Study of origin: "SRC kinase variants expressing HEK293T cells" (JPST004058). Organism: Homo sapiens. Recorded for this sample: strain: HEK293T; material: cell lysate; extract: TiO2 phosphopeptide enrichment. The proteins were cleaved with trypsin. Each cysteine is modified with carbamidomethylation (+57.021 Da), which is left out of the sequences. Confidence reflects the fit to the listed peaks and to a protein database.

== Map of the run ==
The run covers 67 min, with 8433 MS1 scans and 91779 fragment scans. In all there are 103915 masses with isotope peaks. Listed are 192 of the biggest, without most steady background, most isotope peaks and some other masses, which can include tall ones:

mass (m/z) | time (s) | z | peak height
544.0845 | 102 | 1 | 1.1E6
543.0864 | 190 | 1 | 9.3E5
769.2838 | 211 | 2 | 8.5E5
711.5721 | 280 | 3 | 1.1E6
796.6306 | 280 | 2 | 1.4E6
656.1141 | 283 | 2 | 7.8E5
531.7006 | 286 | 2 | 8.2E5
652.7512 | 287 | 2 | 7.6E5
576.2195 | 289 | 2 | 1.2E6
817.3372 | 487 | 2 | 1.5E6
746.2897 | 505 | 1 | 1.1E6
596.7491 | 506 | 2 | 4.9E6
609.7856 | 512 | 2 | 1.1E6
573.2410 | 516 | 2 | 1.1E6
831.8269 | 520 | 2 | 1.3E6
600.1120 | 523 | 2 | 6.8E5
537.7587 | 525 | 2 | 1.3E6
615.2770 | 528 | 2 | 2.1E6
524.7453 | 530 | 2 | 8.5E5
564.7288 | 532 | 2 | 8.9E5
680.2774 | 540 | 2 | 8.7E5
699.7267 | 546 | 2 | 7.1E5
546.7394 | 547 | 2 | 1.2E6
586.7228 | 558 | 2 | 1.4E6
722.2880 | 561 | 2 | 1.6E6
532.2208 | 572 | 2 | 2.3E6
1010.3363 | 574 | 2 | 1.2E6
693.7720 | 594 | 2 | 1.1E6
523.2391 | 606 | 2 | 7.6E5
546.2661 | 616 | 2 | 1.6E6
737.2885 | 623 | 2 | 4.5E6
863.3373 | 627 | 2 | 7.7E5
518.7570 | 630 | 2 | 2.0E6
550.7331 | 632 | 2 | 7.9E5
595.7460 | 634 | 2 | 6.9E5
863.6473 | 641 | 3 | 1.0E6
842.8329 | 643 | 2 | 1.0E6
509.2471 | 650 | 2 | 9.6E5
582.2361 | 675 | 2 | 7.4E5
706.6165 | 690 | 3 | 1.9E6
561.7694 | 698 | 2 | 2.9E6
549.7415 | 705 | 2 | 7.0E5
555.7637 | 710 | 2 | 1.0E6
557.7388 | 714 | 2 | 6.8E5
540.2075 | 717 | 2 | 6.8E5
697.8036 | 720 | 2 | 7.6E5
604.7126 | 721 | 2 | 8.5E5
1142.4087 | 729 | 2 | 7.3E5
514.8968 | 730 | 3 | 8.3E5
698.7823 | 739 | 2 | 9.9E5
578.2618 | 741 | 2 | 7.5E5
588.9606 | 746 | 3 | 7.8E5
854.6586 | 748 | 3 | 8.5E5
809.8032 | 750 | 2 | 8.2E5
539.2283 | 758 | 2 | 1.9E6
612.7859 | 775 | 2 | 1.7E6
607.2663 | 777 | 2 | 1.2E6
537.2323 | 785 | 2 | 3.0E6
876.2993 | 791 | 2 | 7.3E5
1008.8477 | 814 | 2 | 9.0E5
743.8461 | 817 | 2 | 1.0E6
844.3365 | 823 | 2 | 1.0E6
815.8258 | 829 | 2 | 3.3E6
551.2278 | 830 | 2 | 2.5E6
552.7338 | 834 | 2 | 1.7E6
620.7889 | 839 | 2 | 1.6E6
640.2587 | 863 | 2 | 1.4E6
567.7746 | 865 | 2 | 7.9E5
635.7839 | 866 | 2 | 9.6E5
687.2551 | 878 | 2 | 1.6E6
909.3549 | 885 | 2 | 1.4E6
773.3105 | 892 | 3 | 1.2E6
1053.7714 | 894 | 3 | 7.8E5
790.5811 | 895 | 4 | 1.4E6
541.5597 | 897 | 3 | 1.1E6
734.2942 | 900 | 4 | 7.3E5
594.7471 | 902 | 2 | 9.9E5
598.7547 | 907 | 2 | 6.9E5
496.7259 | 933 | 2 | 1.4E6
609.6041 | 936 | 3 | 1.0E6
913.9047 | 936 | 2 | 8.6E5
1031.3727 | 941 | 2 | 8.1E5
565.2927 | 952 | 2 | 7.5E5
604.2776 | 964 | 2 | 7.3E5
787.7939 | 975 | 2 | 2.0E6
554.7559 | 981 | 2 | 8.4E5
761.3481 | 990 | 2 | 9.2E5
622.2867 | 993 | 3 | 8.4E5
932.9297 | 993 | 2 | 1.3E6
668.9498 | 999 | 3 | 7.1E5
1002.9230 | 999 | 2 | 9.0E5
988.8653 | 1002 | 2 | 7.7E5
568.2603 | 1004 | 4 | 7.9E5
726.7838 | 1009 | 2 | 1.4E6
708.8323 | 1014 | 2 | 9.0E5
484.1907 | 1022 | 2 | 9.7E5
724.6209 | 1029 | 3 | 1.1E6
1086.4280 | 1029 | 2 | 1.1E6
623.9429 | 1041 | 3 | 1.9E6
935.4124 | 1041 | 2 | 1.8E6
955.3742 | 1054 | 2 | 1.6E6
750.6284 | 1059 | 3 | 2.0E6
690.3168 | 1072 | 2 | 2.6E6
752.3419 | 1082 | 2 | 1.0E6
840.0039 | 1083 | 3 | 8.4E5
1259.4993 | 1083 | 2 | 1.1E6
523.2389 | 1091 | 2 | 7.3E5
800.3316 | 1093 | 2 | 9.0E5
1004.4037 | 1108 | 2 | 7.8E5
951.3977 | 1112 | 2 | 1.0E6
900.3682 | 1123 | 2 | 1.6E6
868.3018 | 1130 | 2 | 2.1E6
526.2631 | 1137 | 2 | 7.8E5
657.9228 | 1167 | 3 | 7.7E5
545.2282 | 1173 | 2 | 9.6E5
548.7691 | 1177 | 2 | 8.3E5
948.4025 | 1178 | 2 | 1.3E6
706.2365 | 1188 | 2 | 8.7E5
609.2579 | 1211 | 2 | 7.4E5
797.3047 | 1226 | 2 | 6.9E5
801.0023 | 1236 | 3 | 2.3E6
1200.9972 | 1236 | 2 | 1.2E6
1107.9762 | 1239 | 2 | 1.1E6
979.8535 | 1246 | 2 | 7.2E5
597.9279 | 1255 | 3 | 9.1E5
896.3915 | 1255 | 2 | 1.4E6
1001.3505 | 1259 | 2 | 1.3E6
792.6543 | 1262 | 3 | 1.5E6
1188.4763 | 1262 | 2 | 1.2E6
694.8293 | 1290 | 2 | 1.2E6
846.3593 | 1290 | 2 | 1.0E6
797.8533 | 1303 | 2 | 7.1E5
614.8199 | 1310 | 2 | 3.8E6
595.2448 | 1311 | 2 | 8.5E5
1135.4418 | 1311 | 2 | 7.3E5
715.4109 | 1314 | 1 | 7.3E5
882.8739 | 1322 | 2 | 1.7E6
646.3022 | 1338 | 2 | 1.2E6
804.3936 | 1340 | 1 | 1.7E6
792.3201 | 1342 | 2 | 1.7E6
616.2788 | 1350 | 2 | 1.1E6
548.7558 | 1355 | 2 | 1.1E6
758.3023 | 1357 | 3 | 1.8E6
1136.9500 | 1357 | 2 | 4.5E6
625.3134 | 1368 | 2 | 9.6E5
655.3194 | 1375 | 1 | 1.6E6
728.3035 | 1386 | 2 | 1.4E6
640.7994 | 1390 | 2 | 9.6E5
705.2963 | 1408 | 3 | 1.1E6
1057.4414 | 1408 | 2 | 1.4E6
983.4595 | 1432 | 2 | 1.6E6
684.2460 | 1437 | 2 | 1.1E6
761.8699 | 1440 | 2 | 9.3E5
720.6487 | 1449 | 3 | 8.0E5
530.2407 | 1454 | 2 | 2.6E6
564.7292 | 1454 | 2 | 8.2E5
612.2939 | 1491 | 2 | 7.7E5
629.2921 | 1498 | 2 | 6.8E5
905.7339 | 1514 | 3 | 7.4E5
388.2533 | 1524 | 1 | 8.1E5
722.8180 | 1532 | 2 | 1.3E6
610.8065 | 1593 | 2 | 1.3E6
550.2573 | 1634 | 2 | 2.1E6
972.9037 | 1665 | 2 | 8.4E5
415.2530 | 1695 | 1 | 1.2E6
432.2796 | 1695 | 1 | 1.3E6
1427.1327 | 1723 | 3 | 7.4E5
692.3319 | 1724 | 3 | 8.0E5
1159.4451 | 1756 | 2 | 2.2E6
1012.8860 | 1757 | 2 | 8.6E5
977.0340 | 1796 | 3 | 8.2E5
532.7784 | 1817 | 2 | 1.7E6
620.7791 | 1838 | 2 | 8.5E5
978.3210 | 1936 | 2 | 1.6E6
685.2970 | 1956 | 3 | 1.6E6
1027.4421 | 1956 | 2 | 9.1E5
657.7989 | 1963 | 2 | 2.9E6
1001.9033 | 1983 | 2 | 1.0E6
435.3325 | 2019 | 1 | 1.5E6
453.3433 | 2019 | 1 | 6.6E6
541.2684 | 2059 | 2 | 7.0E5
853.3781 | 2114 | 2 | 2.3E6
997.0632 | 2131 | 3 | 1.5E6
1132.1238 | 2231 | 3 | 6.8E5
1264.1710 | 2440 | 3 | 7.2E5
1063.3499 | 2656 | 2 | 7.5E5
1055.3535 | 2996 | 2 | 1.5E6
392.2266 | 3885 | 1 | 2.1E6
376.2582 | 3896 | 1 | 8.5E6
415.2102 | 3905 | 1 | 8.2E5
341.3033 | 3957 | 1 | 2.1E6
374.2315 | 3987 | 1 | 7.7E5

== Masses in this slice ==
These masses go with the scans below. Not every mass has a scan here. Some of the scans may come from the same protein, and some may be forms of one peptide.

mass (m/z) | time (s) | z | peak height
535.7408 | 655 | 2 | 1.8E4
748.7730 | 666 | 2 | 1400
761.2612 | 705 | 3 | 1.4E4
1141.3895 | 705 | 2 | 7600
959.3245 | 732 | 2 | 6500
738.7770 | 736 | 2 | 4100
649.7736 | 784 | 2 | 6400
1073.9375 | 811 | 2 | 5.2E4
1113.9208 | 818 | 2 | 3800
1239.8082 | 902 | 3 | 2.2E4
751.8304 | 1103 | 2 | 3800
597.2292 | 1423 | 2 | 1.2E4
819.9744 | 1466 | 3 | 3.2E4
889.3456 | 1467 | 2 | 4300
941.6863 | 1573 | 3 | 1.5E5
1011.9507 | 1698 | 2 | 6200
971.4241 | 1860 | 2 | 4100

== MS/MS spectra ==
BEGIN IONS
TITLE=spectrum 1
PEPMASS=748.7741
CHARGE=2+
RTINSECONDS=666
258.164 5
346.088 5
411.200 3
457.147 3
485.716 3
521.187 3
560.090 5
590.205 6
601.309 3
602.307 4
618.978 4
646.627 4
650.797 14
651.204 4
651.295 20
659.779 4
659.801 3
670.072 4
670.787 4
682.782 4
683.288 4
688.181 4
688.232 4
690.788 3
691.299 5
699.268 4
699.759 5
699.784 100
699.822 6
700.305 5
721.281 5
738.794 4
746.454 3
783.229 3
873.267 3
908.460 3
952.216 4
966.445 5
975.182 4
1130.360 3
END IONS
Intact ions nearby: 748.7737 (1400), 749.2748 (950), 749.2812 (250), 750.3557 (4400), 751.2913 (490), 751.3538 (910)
ID: S(ph)RS(ph)QS(ph)PSPSPAR, probability 45%; else S(ph)RS(ph)QSPSPS(ph)PAR, probability 20%; else S(ph)RS(ph)QSPS(ph)PSPAR, probability 15%
Identified fragments under the best match: b4-H3PO4 at 521.187 | b5-H3PO4 at 688.181 | precursor-H3PO4 2+ at 699.784 | y9-H3PO4 at 908.460

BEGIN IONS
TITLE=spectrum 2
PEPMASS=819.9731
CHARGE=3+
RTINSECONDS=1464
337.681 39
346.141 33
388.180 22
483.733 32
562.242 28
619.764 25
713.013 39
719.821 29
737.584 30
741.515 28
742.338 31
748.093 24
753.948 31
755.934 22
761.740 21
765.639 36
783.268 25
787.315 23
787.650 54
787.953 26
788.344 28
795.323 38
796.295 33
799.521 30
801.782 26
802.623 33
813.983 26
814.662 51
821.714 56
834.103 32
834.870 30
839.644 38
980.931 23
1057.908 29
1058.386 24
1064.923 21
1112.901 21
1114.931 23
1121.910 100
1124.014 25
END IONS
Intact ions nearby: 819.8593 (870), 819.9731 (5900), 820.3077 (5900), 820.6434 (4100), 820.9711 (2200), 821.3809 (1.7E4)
ID: SQESGY(ph)Y(ph)DRMDYEDDRLR, probability 10%; else SQES(ph)GYY(ph)DRMDYEDDRLR, probability 10%; else SQES(ph)GY(ph)YDRMDYEDDRLR, probability 10%; else S(ph)QES(ph)GYYDRMDYEDDRLR, probability 10%
Identified fragments under the best match: y5 2+ at 337.681 | y7 2+ at 483.733 | y11 2+ at 742.338 | precursor-H3PO4 3+ at 787.315 | precursor-H3PO4 3+ isotope at 787.650 | precursor-H2O 3+ at 813.983 | y16-H2O 2+ at 1112.901 | y16 2+ at 1121.910

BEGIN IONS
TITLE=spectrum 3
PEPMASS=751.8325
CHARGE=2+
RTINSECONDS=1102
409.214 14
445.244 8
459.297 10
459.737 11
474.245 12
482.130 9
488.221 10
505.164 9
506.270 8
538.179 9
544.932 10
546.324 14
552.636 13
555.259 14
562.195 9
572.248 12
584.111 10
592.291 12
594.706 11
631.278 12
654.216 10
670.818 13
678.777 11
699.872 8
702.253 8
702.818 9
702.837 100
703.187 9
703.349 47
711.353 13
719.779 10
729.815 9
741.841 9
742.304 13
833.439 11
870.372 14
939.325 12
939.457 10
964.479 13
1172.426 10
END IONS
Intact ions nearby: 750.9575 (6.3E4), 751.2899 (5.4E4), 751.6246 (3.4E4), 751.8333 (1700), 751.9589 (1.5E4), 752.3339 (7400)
ID: KENS(ph)MDTASQAIK, probability 99%
Identified fragments: y4 at 459.297 | y5 at 546.324 | b5-H3PO4 at 572.248 | b12 2+ at 678.777 | precursor-H3PO4 2+ at 702.837 | y8 at 833.439 | b8-H2O at 939.325 | y9 at 964.479 | b10 at 1172.426

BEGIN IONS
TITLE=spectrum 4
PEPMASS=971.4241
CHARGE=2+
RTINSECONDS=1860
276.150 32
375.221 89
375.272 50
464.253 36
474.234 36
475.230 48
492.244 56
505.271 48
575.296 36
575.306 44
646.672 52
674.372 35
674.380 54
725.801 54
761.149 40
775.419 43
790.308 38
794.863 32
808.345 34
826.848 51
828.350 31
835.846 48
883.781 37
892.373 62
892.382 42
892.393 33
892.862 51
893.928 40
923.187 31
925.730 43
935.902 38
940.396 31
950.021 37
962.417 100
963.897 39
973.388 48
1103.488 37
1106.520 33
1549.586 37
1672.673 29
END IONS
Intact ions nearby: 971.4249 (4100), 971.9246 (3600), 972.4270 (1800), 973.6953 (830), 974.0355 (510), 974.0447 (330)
ID: ASIGYTY(ph)EDSTVAEVEK, probability 75%; else ASIGYT(ph)YEDSTVAEVEK, probability 20%
Identified fragments under the best match: y3 at 375.221 | a5 at 464.253 | b5-H2O at 474.234 | b5 at 492.244 | y5 at 575.306 | y6 at 674.372 | y12 2+ at 725.801 | y7 at 775.419 | y14-H2O 2+ at 826.848 | y14 2+ at 835.846 | y15 2+ at 892.382 | y16 2+ at 935.902 | precursor-H2O 2+ at 962.417 | y10 at 1106.520

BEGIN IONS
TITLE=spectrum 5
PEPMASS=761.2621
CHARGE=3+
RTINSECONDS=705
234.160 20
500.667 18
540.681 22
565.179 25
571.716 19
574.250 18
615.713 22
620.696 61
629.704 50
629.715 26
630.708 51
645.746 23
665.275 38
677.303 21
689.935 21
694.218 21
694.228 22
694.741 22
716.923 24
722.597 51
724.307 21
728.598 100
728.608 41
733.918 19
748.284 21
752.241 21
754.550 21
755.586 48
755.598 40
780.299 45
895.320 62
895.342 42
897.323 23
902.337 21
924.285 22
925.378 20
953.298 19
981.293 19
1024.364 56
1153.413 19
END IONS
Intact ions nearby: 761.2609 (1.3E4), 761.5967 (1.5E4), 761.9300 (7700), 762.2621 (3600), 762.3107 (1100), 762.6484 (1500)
ID: GKHS(ph)LDS(ph)DEEEDDDDGGSSK, probability 90%
Identified fragments: b8 2+ at 500.667 | b9 2+ at 565.179 | b10-H2O 2+ at 620.696 | b10 2+ at 629.704 | y7 at 665.275 | b11 2+ at 694.228 | precursor-H3PO4 3+ at 728.598 | precursor-NH3 3+ at 755.586 | y8 at 780.299 | y9 at 895.320 | b8-H3PO4 at 902.337 | b15 2+ at 924.285 | b17 2+ at 981.293 | y10 at 1024.364 | y11 at 1153.413

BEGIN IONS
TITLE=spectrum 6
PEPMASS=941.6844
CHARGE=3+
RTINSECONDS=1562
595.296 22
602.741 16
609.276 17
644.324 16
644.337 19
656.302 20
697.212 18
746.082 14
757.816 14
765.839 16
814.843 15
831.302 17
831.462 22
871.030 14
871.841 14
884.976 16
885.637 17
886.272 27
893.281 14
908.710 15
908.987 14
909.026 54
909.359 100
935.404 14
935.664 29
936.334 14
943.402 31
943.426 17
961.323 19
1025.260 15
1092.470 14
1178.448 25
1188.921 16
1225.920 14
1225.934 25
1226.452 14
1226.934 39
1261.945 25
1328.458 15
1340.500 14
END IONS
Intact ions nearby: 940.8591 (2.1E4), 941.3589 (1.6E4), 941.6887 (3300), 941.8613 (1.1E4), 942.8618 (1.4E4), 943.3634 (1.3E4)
ID: GLMAGGRPEGQY(ph)SEDEDTDTDEY(ph)K, probability 10%; else GLMAGGRPEGQYS(ph)EDEDTDTDEY(ph)K, probability 10%; else GLMAGGRPEGQYS(ph)EDEDT(ph)DTDEYK, probability 5%; else GLMAGGRPEGQYS(ph)EDEDTDT(ph)DEYK, probability 5%
Identified fragments under the best match: y22 3+ at 884.976 | precursor-H3PO4 3+ at 909.026 | precursor-H3PO4 3+ isotope at 909.359 | precursor-H2O 3+ at 935.664 | y19-NH3 2+ at 1188.921 | y20 2+ at 1225.934

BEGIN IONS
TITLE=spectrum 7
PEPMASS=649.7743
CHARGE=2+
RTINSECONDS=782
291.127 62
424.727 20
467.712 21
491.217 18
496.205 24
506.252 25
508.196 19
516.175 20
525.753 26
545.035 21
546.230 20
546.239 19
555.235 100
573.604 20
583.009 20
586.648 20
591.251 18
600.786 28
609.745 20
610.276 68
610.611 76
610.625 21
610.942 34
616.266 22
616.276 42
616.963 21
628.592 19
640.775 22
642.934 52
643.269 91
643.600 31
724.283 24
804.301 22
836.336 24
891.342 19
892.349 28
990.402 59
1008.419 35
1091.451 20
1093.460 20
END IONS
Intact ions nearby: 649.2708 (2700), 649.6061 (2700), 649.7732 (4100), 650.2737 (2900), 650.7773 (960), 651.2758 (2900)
ID: ENARS(ph)PSSVTGN, probability 45%
Identified fragments: y3 at 291.127 | b9-NH3 2+ at 496.205 | b10-H3PO4 2+ at 506.252 | internal RS(ph)PS at 508.196 | b10-H2O 2+ at 546.230 | b10 2+ at 555.235 | precursor-H3PO4 2+ at 600.786 | precursor-H2O 2+ at 640.775 | b7-H2O at 804.301 | b8-H2O at 891.342 | b9-H2O at 990.402 | b9 at 1008.419 | b10-H2O at 1091.451

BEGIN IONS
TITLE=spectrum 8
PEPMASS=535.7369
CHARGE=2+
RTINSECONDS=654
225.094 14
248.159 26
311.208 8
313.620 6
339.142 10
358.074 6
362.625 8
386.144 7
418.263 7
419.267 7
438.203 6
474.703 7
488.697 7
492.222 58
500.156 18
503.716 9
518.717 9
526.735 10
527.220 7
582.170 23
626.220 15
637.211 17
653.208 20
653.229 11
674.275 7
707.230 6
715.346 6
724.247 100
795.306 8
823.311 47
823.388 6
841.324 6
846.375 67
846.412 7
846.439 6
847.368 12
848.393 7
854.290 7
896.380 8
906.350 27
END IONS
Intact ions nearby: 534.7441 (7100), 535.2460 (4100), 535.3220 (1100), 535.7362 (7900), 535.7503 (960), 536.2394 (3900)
ID: SHNY(ph)AAVTK, probability 99%
Identified fragments: y2 at 248.159 | b3 at 339.142 | b6 2+ at 362.625 | y4 at 418.263 | y8 2+ at 492.222 | internal NY(ph)AA at 500.156 | precursor-H2O 2+ at 526.735 | precursor-NH3 2+ at 527.220 | b4 at 582.170 | b5 at 653.208 | b6-NH3 at 707.230 | b6 at 724.247 | b7 at 823.311 | y7 at 846.375 | b8-H2O at 906.350

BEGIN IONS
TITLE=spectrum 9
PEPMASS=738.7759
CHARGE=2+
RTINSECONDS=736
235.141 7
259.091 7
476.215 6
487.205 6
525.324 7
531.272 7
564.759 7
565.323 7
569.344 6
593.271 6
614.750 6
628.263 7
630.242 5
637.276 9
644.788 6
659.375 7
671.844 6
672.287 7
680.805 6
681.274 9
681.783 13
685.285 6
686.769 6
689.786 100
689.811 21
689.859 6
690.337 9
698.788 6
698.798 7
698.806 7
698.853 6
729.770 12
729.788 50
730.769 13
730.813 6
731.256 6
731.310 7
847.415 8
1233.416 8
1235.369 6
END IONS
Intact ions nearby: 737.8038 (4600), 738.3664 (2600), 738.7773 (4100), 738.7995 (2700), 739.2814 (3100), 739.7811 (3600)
ID: RS(ph)ECNMCNTPK, probability 35%; else RSECNMCNT(ph)PK, probability 20%
Identified fragments under the best match: precursor-H3PO4 2+ at 689.786 | precursor-H2O 2+ at 729.770

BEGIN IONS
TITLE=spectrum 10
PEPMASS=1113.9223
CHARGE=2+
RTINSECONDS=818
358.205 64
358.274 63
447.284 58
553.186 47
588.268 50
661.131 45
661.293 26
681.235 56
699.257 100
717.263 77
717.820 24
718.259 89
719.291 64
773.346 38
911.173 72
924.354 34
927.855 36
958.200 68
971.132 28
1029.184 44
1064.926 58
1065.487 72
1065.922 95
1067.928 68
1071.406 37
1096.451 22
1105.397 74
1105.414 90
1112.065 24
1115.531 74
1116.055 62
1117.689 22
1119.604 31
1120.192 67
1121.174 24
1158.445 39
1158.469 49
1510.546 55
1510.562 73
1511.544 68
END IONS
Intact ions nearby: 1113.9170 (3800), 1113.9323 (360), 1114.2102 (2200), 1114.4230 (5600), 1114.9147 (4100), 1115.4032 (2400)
ID: NEENTEPGAESS(ph)ENADDPNK, probability 55%; else NEENTEPGAES(ph)SENADDPNK, probability 35%
Identified fragments under the best match: y3 at 358.205 | y5 at 588.268 | b6-H2O at 699.257 | b6 at 717.263 | y7 at 773.346 | b9-H2O at 924.354 | y17 2+ at 927.855 | precursor-H3PO4 2+ at 1064.926 | b10 at 1071.406 | precursor-NH3 2+ at 1105.397 | b11 at 1158.445 | y14 at 1510.562

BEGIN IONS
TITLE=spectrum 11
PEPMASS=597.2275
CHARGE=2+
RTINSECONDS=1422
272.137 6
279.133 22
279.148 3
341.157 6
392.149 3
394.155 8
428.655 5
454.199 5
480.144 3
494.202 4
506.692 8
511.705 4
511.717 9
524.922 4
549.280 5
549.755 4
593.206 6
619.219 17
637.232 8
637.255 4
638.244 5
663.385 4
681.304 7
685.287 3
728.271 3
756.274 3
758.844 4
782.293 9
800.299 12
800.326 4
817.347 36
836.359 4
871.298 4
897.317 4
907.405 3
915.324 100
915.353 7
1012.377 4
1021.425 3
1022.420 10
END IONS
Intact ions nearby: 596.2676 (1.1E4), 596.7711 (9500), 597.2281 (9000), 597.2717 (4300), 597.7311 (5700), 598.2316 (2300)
ID: RDS(ph)PTYDPY, probability 99%
Identified fragments: b2 at 272.137 | y2 at 279.133 | b3-H3PO4 at 341.157 | y3 at 394.155 | b8 2+ at 506.692 | b5-H2O at 619.219 | b5 at 637.232 | b6-H2O at 782.293 | b6 at 800.299 | b7-H3PO4 at 817.347 | b7-H2O at 897.317 | b7 at 915.324 | b8 at 1012.377

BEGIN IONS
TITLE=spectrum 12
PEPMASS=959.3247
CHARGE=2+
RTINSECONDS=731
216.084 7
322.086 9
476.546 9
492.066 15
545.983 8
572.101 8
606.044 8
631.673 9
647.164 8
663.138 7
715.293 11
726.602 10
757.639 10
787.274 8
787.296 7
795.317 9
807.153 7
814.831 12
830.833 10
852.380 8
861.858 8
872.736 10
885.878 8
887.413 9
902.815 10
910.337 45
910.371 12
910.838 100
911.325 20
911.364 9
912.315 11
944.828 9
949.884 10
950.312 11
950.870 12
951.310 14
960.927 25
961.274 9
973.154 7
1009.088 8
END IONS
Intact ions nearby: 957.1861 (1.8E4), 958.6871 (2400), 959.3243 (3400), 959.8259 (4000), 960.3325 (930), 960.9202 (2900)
ID: KSDASDMNS(ph)DTSPS(ph)CR, probability 10%; else KSDASDMNS(ph)DTS(ph)PSCR, probability 10%; else KSDAS(ph)DMNSDTS(ph)PSCR, probability 5%; else KSDAS(ph)DMNSDTSPS(ph)CR, probability 5%
Identified fragments under the best match: y6 at 787.274 | precursor-H3PO4 2+ at 910.337 | precursor-H2O 2+ at 950.312

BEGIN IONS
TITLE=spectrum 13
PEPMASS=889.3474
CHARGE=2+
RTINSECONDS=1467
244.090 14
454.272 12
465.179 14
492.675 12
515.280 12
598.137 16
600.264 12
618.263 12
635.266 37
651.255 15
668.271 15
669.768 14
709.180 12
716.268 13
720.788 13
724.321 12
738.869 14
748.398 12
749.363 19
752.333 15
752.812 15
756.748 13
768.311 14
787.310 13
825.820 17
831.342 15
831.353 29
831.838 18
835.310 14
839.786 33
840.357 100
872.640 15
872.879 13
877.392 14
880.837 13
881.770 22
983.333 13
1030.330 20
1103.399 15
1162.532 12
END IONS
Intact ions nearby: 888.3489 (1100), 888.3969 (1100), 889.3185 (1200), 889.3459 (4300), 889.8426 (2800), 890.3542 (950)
ID: ENVEYIEREES(ph)DGE, probability 50%
Identified fragments: b2 at 244.090 | y5-H2O at 598.137 | b5 at 635.266 | b11-H2O 2+ at 720.788 | b12 2+ at 787.310 | precursor-H3PO4 2+ at 840.357 | b7 at 877.392 | precursor-NH3 2+ at 880.837 | y8 at 1030.330 | b9 at 1162.532

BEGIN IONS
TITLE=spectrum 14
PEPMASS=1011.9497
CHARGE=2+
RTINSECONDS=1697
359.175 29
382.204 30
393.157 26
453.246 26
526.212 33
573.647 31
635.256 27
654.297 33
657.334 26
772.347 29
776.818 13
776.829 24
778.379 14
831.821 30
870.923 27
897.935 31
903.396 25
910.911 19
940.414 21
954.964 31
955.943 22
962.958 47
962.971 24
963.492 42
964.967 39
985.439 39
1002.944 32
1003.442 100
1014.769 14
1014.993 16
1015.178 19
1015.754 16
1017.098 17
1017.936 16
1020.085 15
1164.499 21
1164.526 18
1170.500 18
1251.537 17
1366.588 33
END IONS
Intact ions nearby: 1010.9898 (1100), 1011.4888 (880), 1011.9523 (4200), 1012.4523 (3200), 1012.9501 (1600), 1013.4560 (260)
ID: NATLAWDSSHSSIQNS(ph)PK, probability 70%; else NATLAWDSSHSS(ph)IQNSPK, probability 10%; else NATLAWDSSHS(ph)SIQNSPK, probability 5%
Identified fragments under the best match: b4-H2O at 382.204 | y3-H2O at 393.157 | b5-H2O at 453.246 | y5-H2O at 635.256 | b6 at 657.334 | b7 at 772.347 | y13 2+ at 776.829 | y16-NH3 2+ at 910.911 | y8 at 940.414 | precursor-H3PO4 2+ at 962.958 | precursor-H2O 2+ at 1002.944 | precursor-NH3 2+ at 1003.442 | y10 at 1164.499 | b11 at 1170.500 | y11 at 1251.537 | y12 at 1366.588

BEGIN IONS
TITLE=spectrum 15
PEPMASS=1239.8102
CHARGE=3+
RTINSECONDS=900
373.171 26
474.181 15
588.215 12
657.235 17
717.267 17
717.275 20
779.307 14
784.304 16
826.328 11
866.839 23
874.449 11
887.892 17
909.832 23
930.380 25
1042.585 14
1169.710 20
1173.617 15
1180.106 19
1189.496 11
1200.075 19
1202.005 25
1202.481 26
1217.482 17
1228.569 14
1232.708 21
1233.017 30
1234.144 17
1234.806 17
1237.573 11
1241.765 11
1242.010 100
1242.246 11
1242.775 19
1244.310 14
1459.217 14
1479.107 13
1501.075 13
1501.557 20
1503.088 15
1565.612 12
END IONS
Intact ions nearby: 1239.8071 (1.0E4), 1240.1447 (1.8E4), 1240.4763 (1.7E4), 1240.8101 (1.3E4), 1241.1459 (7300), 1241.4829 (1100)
ID: NEENTEPGAESSENADDPNKDTSENADGQS(ph)DENK, probability 35%; else NEENTEPGAESSENADDPNKDTS(ph)ENADGQSDENK, probability 15%
Identified fragments under the best match: y3-NH3 at 373.171 | b5 at 588.215 | b6 at 717.267 | precursor-NH3 3+ at 1234.144 | y28 2+ at 1501.075 | y29 2+ at 1565.612

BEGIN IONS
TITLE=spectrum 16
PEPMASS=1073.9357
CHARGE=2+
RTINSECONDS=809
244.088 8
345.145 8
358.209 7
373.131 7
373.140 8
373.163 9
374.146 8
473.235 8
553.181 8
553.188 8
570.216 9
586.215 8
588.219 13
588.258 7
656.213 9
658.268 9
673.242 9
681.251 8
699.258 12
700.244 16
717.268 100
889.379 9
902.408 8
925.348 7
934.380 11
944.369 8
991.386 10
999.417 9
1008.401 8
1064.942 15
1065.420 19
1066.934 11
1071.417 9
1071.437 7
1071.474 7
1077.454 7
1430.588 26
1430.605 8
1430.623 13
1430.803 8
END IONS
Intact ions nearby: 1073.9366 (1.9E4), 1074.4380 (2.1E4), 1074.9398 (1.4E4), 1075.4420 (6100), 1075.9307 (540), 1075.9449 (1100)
ID: NEENTEPGAESSENADDPNK, probability 90%
Identified fragments: b2 at 244.088 | a3 at 345.145 | y3 at 358.209 | b3 at 373.131 | y4 at 473.235 | b5-H2O at 570.216 | b5 at 588.219 | y5 at 588.258 | y13-H2O 2+ at 658.268 | b6-H2O at 699.258 | b6-NH3 at 700.244 | b6 at 717.268 | b9-NH3 at 925.348 | y19-NH3 2+ at 1008.401 | precursor-H2O 2+ at 1064.942 | precursor-NH3 2+ at 1065.420 | b10 at 1071.417 | y14 at 1430.605

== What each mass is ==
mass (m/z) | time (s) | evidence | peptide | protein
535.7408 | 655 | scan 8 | SHNY(ph)AAVTK | EMSY
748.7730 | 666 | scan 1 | S(ph)RS(ph)QS(ph)PSPSPAR (site uncertain) | CLASRP
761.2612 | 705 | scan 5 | GKHS(ph)LDS(ph)DEEEDDDDGGSSK | CD2BP2
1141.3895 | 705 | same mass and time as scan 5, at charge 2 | GKHS(ph)LDS(ph)DEEEDDDDGGSSK | CD2BP2
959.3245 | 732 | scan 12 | KSDASDMNS(ph)DTSPS(ph)CR (only a guess) | PROSER2, if the peptide is right
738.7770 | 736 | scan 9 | RS(ph)ECNMCNTPK (only a guess) | ZRANB2, if the peptide is right
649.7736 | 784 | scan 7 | ENARS(ph)PSSVTGN (only a guess) | TERF2IP, if the peptide is right
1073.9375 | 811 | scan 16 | NEENTEPGAESSENADDPNK | MATR3
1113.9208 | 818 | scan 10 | NEENTEPGAESS(ph)ENADDPNK (site uncertain) | MATR3
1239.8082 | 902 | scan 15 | NEENTEPGAESSENADDPNKDTSENADGQS(ph)DENK (only a guess) | MATR3, if the peptide is right
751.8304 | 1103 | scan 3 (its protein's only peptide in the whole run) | KENS(ph)MDTASQAIK | SIKE1 (rests on one peptide)
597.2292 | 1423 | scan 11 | RDS(ph)PTYDPY | CLASRP
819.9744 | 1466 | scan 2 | SQESGY(ph)Y(ph)DRMDYEDDRLR (only a guess) | MATR3, if the peptide is right
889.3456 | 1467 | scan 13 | ENVEYIEREES(ph)DGE (uncertain) | ZRANB2, if the peptide is right
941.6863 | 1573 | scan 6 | GLMAGGRPEGQY(ph)SEDEDTDTDEY(ph)K (only a guess) | RIC8A, if the peptide is right
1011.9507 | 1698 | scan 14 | NATLAWDSSHSSIQNS(ph)PK (site uncertain) | ABCC5
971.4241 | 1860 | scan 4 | ASIGYTY(ph)EDSTVAEVEK (site uncertain) | CLASRP

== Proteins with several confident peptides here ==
- Scans 1, 4 and 11: 3 peptides of CLK4-associating serine/arginine rich protein (CLASRP, Q8N2M8). These scans cover residues 161-177, 292-300 and 527-538 of its 674 residues.